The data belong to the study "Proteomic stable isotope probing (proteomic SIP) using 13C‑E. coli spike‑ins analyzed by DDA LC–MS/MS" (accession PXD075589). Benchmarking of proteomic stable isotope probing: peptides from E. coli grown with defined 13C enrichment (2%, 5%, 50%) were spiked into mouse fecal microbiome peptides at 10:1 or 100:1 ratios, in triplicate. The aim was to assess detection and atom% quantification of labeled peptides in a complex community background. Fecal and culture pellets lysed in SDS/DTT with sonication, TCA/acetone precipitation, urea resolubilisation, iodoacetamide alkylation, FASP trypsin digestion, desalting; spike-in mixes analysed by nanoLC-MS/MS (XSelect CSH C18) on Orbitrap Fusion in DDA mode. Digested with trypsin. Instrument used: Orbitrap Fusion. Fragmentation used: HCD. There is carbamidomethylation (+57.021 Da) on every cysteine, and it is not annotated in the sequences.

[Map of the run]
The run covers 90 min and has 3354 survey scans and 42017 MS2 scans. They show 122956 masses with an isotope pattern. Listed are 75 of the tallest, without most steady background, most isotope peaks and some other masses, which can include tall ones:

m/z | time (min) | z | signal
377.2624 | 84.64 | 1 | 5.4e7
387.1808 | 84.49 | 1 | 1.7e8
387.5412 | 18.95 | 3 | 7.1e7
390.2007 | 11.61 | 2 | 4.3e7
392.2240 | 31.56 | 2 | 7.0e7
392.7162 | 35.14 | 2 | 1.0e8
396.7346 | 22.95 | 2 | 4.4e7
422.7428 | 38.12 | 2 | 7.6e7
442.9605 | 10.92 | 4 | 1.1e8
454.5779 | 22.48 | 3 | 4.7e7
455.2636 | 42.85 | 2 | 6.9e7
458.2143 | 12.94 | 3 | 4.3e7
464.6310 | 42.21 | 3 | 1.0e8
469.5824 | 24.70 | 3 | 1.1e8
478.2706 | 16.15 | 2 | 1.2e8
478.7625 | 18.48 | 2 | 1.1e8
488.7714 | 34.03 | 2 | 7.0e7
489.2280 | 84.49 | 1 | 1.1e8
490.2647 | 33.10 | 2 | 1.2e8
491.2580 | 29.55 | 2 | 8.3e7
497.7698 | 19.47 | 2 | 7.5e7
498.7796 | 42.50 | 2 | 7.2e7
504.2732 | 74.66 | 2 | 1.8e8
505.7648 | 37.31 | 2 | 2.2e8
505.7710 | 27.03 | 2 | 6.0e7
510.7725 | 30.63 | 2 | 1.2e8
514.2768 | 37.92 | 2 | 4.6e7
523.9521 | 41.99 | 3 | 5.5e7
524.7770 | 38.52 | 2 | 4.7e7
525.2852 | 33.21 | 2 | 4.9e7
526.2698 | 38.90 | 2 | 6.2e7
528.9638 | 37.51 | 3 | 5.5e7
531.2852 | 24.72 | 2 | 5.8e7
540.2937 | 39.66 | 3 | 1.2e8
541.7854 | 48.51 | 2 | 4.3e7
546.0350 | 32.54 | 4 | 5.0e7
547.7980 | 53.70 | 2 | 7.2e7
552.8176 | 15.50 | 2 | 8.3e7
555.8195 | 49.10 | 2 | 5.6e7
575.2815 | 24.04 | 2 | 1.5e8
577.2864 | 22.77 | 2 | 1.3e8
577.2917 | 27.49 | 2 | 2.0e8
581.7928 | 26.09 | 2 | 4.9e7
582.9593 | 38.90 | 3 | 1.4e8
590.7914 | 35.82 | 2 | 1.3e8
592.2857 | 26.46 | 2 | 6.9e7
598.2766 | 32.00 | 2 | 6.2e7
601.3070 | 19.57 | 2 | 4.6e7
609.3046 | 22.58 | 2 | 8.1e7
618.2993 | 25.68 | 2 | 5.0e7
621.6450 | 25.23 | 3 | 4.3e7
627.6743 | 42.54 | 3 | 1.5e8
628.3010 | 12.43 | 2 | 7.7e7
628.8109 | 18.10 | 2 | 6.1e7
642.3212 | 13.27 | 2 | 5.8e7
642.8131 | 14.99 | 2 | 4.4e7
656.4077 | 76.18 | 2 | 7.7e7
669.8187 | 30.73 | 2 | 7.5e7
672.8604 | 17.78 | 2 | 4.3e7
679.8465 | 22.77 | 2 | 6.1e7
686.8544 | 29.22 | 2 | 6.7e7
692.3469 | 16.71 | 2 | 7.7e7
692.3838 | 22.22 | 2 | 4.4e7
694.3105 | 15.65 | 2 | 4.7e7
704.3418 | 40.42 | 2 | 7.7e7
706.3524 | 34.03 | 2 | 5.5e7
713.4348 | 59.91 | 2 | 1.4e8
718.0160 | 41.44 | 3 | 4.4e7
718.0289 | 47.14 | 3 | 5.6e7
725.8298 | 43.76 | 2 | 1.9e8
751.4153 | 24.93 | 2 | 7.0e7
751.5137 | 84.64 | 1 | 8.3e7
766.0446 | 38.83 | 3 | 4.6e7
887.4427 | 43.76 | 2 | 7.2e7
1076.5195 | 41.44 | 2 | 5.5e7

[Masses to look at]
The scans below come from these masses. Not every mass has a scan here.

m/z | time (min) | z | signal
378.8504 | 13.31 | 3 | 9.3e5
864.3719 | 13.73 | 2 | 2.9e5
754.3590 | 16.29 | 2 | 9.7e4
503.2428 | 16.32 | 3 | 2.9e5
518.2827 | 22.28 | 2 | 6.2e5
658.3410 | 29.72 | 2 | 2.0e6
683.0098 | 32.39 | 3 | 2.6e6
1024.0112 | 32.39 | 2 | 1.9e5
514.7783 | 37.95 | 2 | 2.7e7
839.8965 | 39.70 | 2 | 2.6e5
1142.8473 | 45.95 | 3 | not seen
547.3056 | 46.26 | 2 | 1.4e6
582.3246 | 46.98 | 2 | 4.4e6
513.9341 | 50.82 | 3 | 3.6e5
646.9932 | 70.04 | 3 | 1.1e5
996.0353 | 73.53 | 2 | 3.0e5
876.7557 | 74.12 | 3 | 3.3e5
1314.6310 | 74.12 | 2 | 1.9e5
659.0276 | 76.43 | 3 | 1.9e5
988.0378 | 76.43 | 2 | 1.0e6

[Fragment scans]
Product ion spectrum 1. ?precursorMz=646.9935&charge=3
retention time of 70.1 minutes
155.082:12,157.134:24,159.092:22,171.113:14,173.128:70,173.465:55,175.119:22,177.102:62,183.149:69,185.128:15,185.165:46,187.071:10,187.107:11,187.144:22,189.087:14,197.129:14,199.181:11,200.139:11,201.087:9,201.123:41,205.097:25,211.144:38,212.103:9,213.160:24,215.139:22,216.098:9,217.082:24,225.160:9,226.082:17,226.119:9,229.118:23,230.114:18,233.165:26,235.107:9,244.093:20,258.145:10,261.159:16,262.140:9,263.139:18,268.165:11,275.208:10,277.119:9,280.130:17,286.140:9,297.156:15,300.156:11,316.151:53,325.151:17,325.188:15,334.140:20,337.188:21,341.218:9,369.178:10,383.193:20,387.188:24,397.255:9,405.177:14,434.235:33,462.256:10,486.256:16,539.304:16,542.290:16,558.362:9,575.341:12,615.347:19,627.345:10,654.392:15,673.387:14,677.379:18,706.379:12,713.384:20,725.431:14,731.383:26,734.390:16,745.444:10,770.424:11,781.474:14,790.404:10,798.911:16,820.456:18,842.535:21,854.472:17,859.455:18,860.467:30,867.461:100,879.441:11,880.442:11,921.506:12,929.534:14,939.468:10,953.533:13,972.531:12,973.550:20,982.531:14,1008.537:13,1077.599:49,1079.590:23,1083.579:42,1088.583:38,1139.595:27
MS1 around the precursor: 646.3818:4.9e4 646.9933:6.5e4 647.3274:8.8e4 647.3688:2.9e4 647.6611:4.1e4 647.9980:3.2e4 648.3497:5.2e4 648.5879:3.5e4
Suggested sequence: ENVENTLGEYLSSLDKK [high, 90%]
Fragment matches:
  187.107 y3-NH3 2+
  216.098 a2
  226.082 b2-H2O
  244.093 b2
  275.208 y2
  325.151 b3-H2O
  677.379 y6
  734.390 y13 2+
  790.404 y14-NH3 2+
  798.911 y14 2+
  953.533 y8
  1139.595 y10

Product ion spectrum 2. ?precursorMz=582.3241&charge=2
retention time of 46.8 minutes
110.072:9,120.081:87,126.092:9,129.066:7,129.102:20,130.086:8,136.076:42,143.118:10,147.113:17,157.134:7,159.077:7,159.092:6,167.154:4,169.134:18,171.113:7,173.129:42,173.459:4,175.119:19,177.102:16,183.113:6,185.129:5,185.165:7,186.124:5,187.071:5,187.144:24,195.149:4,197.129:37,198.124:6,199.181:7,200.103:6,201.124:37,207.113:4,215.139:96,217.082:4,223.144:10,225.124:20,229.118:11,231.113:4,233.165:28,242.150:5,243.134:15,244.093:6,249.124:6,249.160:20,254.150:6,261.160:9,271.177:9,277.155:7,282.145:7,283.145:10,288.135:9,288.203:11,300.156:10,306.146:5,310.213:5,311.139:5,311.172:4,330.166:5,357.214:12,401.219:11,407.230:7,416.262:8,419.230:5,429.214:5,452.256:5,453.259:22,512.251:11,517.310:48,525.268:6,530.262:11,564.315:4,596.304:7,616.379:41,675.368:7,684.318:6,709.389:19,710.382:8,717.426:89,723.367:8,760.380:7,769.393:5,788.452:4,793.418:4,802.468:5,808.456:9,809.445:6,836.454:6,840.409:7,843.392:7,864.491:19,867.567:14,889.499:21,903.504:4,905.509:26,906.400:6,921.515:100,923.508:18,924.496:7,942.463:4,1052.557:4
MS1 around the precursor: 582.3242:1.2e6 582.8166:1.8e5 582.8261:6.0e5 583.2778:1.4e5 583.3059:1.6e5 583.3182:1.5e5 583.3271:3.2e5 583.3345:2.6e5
Suggested sequence: EIGFTVTQLR [very high, 99%]
Fragment matches:
  120.081 imm F
  143.118 int. IG-CO
  171.113 int. IG
  173.129 int. TV-CO
  175.119 y1
  183.113 int. TV-H2O
  201.124 int. TV
  215.139 a2
  225.124 b2-H2O
  231.113 int. FT-H2O
  242.150 int. QL
  243.134 b2
  249.124 int. FT
  271.177 y2-NH3
  282.145 b3-H2O
  288.135 int. GFT-H2O
  288.203 y2
  300.156 b3
  306.146 int. GFT
  416.262 y3
  419.230 int. IGFT
  429.214 b4-H2O
  452.256 y8-H2O 2+
  517.310 y4
  530.262 b5-H2O
  616.379 y5
  717.426 y6
  864.491 y7
  903.504 y8-H2O
  921.515 y8

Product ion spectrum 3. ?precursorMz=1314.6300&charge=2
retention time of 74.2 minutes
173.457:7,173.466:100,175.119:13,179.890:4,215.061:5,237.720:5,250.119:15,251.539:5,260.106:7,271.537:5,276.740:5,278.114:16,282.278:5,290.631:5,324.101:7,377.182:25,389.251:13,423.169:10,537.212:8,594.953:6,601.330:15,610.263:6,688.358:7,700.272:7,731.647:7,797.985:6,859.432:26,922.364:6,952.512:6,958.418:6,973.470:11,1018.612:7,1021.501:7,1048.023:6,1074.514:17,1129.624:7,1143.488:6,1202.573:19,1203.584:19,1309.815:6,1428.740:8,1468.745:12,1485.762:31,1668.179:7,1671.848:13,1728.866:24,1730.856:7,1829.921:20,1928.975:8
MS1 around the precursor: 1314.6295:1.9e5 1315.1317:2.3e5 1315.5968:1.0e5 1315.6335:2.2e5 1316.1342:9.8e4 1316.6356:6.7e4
Suggested sequence: NYVCYVTGWGLLQTNGNSPDTLR [very high, 99%]
Fragment matches:
  175.119 y1
  250.119 a2
  260.106 b2-H2O
  278.114 b2
  324.101 int. CY
  377.182 b3
  389.251 y3
  423.169 int. YVC
  537.212 b4
  601.330 y5
  688.358 y6
  700.272 b5
  859.432 y8
  973.470 y9
  1074.514 y10
  1143.488 b9
  1202.573 y11
  1203.584 y11 13C
  1428.740 y13
  1468.745 y14-NH3
  1485.762 y14
  1671.848 y15
  1728.866 y16
  1829.921 y17
  1928.975 y18

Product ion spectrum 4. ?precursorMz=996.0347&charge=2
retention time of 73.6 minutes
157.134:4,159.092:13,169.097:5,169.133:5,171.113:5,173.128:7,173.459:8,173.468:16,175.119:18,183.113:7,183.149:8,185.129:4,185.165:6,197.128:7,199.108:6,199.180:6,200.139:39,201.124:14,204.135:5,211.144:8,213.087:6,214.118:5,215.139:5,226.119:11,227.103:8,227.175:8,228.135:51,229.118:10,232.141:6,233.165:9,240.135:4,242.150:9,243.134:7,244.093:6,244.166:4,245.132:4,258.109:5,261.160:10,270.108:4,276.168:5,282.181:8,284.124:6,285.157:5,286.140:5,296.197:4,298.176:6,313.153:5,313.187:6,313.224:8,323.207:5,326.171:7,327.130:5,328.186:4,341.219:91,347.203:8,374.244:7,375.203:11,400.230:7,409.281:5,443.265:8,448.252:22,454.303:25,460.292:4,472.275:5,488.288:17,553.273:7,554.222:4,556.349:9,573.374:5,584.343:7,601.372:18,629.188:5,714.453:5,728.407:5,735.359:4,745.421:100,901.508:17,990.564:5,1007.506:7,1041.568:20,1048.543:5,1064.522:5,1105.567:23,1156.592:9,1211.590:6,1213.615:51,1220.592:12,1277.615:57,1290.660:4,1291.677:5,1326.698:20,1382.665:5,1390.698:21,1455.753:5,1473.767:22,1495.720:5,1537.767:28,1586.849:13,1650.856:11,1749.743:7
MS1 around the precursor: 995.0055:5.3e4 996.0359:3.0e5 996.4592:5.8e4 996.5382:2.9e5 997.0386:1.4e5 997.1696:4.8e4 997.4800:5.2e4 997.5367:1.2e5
Suggested sequence: NLIIFLGDGM(+15.99)GVPTVTATR [very high, 99%]
Fragment matches:
  169.133 int. VP-CO
  171.113 int. LG
  173.128 int. TV-CO
  175.119 y1
  183.113 int. TV-H2O
  197.128 int. VP
  199.108 int. PT
  199.180 int. LI-CO
  200.139 a2
  201.124 int. TV
  227.175 int. LI
  228.135 b2
  233.165 int. IF-CO
  261.160 int. IF
  276.168 y2
  286.140 int. LGD
  298.176 int. VPT
  313.224 a3
  323.207 b3-H2O
  341.219 b3
  347.203 y3
  374.244 int. IIF
  448.252 y4
  454.303 b4
  573.374 a5
  584.343 b5-NH3
  601.372 b5
  714.453 b6
  745.421 y7
  901.508 y9
  1041.568 y11-CH4SO
  1048.543 y10
  1105.567 y11
  1156.592 y12-CH4SO
  1213.615 y13-CH4SO
  1220.592 y12
  1277.615 y13
  1326.698 y14-CH4SO
  1390.698 y14
  1473.767 y15-CH4SO
  1537.767 y15
  1586.849 y16-CH4SO
  1650.856 y16

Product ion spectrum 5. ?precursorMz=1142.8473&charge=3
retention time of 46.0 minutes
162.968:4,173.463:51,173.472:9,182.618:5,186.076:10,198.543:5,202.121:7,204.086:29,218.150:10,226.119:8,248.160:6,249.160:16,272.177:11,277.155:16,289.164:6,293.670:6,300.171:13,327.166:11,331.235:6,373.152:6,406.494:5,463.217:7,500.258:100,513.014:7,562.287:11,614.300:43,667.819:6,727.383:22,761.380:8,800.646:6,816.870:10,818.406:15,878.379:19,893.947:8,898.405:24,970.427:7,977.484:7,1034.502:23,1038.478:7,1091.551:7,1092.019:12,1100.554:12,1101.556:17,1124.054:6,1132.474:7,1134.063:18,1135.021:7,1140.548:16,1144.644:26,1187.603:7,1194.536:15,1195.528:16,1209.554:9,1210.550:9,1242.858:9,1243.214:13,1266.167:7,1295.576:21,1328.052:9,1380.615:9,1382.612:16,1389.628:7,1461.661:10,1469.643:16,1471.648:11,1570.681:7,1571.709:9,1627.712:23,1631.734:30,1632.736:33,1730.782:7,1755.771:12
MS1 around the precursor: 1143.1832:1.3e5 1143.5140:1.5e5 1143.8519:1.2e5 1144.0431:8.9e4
Suggested sequence: IYVDAVINHM(+15.99)CGAGNPAGTSSTCGSYLNPNNR [moderate, 65%]; IYVDAVINHMCGSGNPAGTSSTCGSYLNPNNR [very low, 35%]
Fragment matches (first sequence):
  226.119 int. PAG
  249.160 a2
  277.155 b2
  289.164 y2
  327.166 int. PAGT
  500.258 y4
  562.287 b5
  614.300 y5
  727.383 y6
  898.405 y17 2+
  977.484 y8
  1034.502 y9
  1194.536 y10
  1295.576 y11
  1382.612 y12
  1389.628 b12
  1469.643 y13
  1570.681 y14
  1627.712 y15
  1631.734 b15
  1632.736 b15 13C

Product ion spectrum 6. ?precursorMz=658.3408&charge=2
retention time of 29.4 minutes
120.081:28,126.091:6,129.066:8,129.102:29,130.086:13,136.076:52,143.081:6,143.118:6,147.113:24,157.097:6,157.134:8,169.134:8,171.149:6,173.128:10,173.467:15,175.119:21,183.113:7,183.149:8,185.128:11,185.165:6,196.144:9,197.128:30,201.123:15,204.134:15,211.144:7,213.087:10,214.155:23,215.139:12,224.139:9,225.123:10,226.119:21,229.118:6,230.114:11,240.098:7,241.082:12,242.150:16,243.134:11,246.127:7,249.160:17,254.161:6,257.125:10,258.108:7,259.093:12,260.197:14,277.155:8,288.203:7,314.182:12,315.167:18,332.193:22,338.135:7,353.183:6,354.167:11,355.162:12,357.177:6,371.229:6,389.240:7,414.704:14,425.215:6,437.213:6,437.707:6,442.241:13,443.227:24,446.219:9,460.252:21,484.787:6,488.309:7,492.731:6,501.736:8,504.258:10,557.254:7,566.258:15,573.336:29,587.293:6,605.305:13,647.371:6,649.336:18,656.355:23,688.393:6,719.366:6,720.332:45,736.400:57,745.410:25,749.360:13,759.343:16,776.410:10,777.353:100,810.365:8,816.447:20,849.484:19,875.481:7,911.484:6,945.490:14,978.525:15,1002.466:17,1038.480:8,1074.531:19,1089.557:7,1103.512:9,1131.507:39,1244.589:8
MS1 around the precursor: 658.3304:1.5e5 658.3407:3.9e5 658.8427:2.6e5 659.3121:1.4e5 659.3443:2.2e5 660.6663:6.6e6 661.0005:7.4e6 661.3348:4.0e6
Suggested sequence: QLEEAGAEVELK [very high, 99%]
Fragment matches:
  129.102 y1-H2O
  130.086 y1-NH3
  147.113 y1
  214.155 a2
  224.139 b2-H2O
  225.123 b2-NH3
  242.150 b2
  260.197 y2
  353.183 b3-H2O
  354.167 b3-NH3
  371.229 y3-H2O
  389.240 y3
  488.309 y4
  649.336 parent-H2O 2+
  688.393 y6
  745.410 y7
  810.365 b8-H2O
  816.447 y8
  945.490 y9
  1038.480 b10-H2O
  1074.531 y10

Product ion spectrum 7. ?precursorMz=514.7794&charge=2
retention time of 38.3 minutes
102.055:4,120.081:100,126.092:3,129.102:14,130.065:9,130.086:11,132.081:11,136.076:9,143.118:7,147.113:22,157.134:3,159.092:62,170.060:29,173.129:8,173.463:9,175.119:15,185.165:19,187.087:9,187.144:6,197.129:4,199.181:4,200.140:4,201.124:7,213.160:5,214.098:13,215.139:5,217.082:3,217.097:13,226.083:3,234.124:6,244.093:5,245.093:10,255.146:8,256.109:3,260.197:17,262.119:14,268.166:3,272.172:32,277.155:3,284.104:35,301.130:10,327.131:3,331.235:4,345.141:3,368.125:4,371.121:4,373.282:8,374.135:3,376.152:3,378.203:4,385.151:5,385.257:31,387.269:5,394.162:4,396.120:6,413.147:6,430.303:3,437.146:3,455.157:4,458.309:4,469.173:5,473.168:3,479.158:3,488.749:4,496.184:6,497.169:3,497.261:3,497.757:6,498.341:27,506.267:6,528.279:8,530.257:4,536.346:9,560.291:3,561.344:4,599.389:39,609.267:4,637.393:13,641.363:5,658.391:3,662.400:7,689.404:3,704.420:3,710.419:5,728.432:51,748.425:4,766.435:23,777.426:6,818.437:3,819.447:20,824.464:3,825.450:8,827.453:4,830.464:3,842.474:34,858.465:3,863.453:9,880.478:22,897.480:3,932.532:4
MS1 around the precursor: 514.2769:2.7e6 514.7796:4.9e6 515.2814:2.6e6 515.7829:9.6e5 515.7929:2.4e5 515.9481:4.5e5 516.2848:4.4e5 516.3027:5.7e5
Suggested sequence: WNETILPR [very high, 99%]
Fragment matches:
  102.055 imm E
  159.092 imm W
  175.119 y1
  255.146 y2-NH3
  272.172 y2
  284.104 b2-NH3
  301.130 b2
  327.131 int. NET-H2O
  345.141 int. NET
  385.257 y3
  413.147 b3-NH3
  498.341 y4
  506.267 parent-NH3 2+
  599.389 y5
  710.419 y6-H2O
  728.432 y6
  824.464 y7-H2O
  825.450 y7-NH3
  842.474 y7

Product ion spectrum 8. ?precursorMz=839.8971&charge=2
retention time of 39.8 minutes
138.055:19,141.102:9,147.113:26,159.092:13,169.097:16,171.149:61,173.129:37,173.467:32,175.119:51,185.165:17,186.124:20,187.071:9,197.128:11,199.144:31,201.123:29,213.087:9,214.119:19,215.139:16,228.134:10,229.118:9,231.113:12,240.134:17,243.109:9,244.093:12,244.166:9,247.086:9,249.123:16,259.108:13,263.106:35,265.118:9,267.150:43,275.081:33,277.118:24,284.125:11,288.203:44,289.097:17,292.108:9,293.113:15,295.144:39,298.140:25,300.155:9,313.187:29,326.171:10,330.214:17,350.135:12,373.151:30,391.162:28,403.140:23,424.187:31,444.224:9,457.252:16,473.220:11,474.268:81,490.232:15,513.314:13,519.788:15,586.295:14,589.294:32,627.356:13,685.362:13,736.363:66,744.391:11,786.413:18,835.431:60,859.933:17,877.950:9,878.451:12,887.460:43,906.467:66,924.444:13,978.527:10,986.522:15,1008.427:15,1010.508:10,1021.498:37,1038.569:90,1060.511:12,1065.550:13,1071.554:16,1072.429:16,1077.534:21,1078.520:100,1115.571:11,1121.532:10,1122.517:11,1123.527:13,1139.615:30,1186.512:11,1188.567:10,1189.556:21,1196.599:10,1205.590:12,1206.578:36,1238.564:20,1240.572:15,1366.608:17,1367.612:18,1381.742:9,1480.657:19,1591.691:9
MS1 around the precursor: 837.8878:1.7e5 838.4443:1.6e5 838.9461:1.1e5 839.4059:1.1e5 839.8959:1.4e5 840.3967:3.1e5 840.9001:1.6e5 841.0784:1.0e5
Suggested sequence: VVNCQGN(+0.98)AVFDGELR [very high, 99%]
Fragment matches:
  171.149 a2
  175.119 y1
  199.144 b2
  244.093 int. GN(+0.98)A
  288.203 y2
  300.155 int. GEL
  313.187 b3
  403.140 int. NCQ
  473.220 b4
  474.268 y4
  589.294 y5
  736.363 y6
  835.431 y7
  906.467 y8
  1021.498 y9
  1060.511 y10-H2O
  1078.520 y10
  1188.567 y11-H2O
  1189.556 y11-NH3
  1206.578 y11
  1366.608 y12
  1367.612 y12 13C
  1480.657 y13

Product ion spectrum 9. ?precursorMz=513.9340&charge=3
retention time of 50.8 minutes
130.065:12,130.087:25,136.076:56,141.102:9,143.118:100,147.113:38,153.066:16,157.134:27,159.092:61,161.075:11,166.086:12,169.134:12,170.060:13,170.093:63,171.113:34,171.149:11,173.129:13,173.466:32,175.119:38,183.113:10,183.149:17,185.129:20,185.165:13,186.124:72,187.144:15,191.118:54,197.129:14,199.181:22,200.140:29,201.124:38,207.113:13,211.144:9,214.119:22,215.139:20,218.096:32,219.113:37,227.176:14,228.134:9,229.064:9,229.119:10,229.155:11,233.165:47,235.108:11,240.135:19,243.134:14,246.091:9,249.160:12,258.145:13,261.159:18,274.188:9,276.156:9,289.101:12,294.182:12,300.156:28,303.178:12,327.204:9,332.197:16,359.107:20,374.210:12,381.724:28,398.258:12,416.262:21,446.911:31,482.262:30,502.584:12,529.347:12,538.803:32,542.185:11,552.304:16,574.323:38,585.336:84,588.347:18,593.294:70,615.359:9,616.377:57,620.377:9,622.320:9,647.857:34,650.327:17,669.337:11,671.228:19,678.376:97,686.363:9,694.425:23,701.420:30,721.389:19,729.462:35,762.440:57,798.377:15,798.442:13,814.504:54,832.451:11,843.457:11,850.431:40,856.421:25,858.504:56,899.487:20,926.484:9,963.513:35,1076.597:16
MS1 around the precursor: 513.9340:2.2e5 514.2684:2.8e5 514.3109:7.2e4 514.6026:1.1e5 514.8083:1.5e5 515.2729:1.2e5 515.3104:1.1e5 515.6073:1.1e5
Suggested sequence: NMFALLEKPGYEK [very high, 99%]
Fragment matches:
  130.087 y1-NH3
  136.076 imm Y
  147.113 y1
  218.096 a2
  229.064 b2-NH3
  246.091 b2
  258.145 y2-H2O
  276.156 y2
  332.197 int. FAL
  482.262 y8 2+
  538.803 y9 2+
  574.323 y10 2+
  593.294 y5
  647.857 y11 2+
  721.389 y6
  850.431 y7
  963.513 y8
  1076.597 y9

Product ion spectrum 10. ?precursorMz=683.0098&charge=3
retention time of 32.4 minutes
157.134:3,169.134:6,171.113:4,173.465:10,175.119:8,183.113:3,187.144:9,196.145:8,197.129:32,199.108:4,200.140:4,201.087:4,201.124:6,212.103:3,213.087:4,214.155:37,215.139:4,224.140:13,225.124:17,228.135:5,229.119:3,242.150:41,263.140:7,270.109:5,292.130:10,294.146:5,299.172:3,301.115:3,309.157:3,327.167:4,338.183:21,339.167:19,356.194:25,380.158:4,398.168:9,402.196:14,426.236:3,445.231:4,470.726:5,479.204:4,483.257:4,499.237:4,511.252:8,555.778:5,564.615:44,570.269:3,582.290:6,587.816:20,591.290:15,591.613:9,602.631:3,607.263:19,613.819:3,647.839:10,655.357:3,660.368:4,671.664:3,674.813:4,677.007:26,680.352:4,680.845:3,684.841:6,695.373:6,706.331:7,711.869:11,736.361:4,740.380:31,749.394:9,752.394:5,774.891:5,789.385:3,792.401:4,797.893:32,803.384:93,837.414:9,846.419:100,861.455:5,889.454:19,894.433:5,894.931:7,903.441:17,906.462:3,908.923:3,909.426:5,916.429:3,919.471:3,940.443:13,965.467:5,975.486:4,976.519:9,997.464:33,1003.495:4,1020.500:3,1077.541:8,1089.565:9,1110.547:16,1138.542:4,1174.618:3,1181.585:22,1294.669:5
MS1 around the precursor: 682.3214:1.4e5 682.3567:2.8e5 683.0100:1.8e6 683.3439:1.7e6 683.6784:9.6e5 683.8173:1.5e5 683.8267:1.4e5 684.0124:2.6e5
Suggested sequence: AVNPWGGAIALGHPVGCSGAR [high, 90%]
Fragment matches:
  171.113 b2
  175.119 y1
  242.150 int. GAI
  299.172 int. GGAI
  402.196 y8 2+
  470.726 y9 2+
  499.237 y10 2+
  555.778 y11 2+
  582.290 y12-H2O 2+
  607.263 y6
  647.839 y13 2+
  677.007 parent-H2O 3+
  706.331 y7
  711.869 y15 2+
  740.380 y16 2+
  803.384 y8
  940.443 y9
  997.464 y10
  1110.547 y11
  1181.585 y12
  1294.669 y13

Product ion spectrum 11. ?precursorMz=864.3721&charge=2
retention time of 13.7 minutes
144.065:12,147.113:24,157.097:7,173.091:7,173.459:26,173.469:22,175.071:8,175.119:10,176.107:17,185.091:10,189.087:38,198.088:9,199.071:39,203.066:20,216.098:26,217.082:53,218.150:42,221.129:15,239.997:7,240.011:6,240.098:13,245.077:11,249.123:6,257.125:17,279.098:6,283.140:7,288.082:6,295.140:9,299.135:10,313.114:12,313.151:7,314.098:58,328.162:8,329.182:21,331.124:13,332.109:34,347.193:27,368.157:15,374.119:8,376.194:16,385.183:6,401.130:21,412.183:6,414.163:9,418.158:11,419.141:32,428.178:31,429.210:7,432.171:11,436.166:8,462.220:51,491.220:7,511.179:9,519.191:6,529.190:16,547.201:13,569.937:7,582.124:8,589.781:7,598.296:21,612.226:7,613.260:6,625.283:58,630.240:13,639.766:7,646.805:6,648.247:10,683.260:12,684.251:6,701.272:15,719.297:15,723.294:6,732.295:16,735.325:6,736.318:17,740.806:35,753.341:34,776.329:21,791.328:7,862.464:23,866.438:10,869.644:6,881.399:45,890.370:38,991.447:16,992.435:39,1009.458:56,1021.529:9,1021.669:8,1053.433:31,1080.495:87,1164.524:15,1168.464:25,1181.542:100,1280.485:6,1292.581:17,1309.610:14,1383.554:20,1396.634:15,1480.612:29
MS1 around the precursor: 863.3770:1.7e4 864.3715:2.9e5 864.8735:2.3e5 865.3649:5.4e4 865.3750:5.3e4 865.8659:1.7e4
Suggested sequence: DTDSQTAQQQYDEAK [very high, 99%]
Fragment matches:
  147.113 y1
  173.091 int. TA
  175.071 int. DS-CO
  189.087 a2
  198.088 int. SQ-H2O
  199.071 b2-H2O
  203.066 int. DS
  216.098 int. SQ
  217.082 b2
  218.150 y2
  245.077 int. DE
  257.125 int. QQ
  279.098 int. YD
  313.114 int. DSQ-H2O
  314.098 b3-H2O
  328.162 int. AQQ
  329.182 y3-H2O
  331.124 int. DSQ
  332.109 b3
  347.193 y3
  385.183 int. QQQ
  401.130 b4-H2O
  419.141 b4
  429.210 int. QTAQ
  432.171 int. TDSQ
  462.220 y4
  529.190 b5-H2O
  547.201 b5
  625.283 y5
  630.240 b6-H2O
  648.247 b6
  701.272 b7-H2O
  735.325 y6-H2O
  736.318 y6-NH3
  753.341 y6
  881.399 y7
  991.447 y8-H2O
  992.435 y8-NH3
  1009.458 y8
  1080.495 y9
  1164.524 y10-NH3
  1181.542 y10
  1292.581 y11-NH3
  1309.610 y11
  1396.634 y12

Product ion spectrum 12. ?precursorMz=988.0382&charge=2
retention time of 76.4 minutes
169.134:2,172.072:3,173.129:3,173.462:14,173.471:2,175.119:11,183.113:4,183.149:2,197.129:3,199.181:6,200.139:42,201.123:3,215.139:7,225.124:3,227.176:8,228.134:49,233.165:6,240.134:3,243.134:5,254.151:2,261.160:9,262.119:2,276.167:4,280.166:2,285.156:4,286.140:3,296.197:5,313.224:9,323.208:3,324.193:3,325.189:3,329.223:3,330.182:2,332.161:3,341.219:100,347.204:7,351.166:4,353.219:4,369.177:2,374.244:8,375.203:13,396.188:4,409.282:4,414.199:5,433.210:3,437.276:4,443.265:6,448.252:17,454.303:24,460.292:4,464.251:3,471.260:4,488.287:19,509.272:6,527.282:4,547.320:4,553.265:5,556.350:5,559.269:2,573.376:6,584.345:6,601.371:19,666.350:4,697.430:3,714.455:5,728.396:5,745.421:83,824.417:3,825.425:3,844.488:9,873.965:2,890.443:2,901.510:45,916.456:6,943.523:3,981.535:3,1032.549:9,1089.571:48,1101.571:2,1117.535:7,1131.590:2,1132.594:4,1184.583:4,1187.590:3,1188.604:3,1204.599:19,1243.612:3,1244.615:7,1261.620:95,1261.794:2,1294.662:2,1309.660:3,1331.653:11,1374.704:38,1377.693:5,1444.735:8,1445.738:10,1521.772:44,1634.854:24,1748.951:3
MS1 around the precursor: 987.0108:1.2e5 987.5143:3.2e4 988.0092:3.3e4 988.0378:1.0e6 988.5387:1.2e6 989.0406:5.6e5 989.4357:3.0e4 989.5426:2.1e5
Relative to scan 4, this peptide measures about 15.99 Da lighter. Shared peaks include scan 4's b5, b6, y1, y2, y3, y4, y7 and y9. Shifted by that mass: scan 4's y10 to 1032.549, y11 to 1089.571, y12 to 1204.599, y13 to 1261.620, y14 to 1374.704.
Suggested sequence: NLIIFLGDGMGVPTVTATR [very high, 99%]
Fragment matches:
  169.134 int. VP-CO
  173.129 int. TV-CO
  175.119 y1
  183.113 int. TV-H2O
  197.129 int. VP
  199.181 int. LI-CO
  200.139 a2
  201.123 int. TV
  227.176 int. LI
  228.134 b2
  233.165 int. IF-CO
  254.151 int. GVP
  261.160 int. IF
  276.167 y2
  286.140 int. LGD
  313.224 a3
  323.208 b3-H2O
  324.193 b3-NH3
  341.219 b3
  347.204 y3
  374.244 int. IIF
  433.210 int. FLGD
  437.276 b4-NH3
  448.252 y4
  454.303 b4
  547.320 y5
  573.376 a5
  584.345 b5-NH3
  601.371 b5
  697.430 b6-NH3
  714.455 b6
  728.396 y7-NH3
  745.421 y7
  844.488 y8
  901.510 y9
  943.523 b9
  1032.549 y10
  1089.571 y11
  1131.590 b11
  1204.599 y12
  1243.612 y13-H2O
  1261.620 y13
  1374.704 y14
  1521.772 y15
  1634.854 y16

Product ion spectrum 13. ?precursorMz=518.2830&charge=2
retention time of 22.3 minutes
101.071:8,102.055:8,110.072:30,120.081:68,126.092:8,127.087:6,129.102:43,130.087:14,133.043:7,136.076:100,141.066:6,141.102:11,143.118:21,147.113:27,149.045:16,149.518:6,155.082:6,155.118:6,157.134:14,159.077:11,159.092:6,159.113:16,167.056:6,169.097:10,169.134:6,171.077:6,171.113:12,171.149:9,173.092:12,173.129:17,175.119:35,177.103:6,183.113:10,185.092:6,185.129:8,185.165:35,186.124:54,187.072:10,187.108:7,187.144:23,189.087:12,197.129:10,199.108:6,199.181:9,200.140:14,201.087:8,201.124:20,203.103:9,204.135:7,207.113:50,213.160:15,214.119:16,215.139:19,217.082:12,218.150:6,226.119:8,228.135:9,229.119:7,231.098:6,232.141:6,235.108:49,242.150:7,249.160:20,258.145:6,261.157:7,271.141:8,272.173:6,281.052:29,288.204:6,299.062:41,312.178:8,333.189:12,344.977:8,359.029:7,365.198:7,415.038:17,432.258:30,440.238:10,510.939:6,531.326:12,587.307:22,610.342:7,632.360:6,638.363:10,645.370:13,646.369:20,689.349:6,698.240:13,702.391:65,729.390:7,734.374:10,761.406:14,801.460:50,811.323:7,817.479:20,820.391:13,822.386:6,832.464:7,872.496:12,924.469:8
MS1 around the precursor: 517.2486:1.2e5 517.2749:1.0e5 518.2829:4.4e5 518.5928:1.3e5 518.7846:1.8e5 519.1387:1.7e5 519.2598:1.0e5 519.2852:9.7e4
Suggested sequence: YAVGNVVTGR [very high, 99%]
Fragment matches:
  136.076 imm Y
  175.119 y1
  207.113 a2
  228.135 int. AVG
  232.141 y2
  235.108 b2
  258.145 int. VTG
  271.141 int. VGN
  333.189 y3
  432.258 y4
  531.326 y5
  645.370 y6
  702.391 y7
  801.460 y8
  872.496 y9

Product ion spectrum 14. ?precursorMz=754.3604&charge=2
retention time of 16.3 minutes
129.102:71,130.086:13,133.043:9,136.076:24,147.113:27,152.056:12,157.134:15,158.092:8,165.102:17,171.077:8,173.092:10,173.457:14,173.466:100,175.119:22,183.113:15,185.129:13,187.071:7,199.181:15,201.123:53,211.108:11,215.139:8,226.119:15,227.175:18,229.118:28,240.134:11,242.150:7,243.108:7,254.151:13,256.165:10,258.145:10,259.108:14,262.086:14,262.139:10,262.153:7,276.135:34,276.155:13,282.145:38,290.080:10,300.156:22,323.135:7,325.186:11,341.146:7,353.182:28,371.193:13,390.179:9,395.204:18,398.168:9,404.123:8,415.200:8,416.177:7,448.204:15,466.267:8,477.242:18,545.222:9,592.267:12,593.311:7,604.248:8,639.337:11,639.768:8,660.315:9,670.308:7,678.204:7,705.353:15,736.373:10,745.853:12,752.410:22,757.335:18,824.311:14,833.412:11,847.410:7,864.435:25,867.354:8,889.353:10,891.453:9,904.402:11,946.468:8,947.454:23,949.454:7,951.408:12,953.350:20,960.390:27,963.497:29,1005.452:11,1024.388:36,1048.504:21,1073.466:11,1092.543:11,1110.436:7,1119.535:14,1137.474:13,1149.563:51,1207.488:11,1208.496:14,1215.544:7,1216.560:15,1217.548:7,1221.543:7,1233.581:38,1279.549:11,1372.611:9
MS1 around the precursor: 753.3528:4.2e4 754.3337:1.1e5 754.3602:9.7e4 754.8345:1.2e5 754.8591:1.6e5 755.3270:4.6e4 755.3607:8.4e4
Suggested sequence: DDKGEVQNNIGYR [very high, 99%]
Fragment matches:
  136.076 imm Y
  158.092 y1-NH3
  175.119 y1
  341.146 b3-H2O
  395.204 y3
  398.168 b4-H2O
  416.177 b4
  545.222 b5
  639.337 y11 2+
  736.373 y6
  745.853 parent-NH3 2+
  847.410 y7-NH3
  864.435 y7
  946.468 y8-NH3
  963.497 y8
  1092.543 y9
  1149.563 y10

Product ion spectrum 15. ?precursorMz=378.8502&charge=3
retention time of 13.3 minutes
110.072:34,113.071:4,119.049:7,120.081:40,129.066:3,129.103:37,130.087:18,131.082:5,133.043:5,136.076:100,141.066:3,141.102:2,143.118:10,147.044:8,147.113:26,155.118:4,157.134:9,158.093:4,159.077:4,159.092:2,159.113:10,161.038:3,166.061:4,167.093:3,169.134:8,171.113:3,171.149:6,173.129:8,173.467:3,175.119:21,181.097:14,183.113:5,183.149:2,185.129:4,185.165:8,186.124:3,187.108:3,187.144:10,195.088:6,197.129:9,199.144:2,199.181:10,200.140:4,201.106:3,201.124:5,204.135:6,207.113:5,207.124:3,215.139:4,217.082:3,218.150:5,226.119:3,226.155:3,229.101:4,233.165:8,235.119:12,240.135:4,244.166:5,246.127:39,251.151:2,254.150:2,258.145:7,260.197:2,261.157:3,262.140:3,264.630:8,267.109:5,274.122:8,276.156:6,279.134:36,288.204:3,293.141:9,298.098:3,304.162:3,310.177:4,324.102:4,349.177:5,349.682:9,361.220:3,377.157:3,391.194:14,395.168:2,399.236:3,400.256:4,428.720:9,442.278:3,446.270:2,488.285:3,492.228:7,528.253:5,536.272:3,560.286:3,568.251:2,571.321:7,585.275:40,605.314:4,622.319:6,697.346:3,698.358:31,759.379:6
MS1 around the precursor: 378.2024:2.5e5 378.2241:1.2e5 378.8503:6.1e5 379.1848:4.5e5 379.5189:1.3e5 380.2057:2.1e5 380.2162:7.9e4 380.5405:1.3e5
Suggested sequence: YCIIGHSER [very high, 99%]
Fragment matches:
  110.072 imm H
  133.043 imm C(cam)
  136.076 imm Y
  158.093 y1-NH3
  175.119 y1
  264.630 y4 2+
  293.141 y5 2+
  304.162 y2
  324.102 b2
  349.682 y6 2+
  391.194 y3
  528.253 y4
  568.251 y5-NH3
  585.275 y5
  698.358 y6

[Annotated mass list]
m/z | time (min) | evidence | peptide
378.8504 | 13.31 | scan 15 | YCIIGHSER
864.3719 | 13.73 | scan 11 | DTDSQTAQQQYDEAK
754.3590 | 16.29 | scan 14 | DDKGEVQNNIGYR
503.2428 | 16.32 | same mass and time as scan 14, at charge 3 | DDKGEVQNNIGYR
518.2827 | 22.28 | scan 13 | YAVGNVVTGR
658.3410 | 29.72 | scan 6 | QLEEAGAEVELK
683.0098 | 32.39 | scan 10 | AVNPWGGAIALGHPVGCSGAR
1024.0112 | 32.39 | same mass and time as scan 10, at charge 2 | AVNPWGGAIALGHPVGCSGAR
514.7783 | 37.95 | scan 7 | WNETILPR
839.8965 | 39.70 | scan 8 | VVNCQGN(+0.98)AVFDGELR
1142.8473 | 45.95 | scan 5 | IYVDAVINHM(+15.99)CGAGNPAGTSSTCGSYLNPNNR (uncertain)
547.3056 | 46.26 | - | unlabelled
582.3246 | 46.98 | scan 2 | EIGFTVTQLR
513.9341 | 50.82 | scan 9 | NMFALLEKPGYEK
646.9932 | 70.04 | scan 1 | ENVENTLGEYLSSLDKK
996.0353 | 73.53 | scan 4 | NLIIFLGDGM(+15.99)GVPTVTATR
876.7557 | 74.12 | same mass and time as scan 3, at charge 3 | NYVCYVTGWGLLQTNGNSPDTLR
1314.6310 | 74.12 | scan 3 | NYVCYVTGWGLLQTNGNSPDTLR
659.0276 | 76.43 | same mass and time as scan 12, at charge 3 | NLIIFLGDGMGVPTVTATR
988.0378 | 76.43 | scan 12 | NLIIFLGDGMGVPTVTATR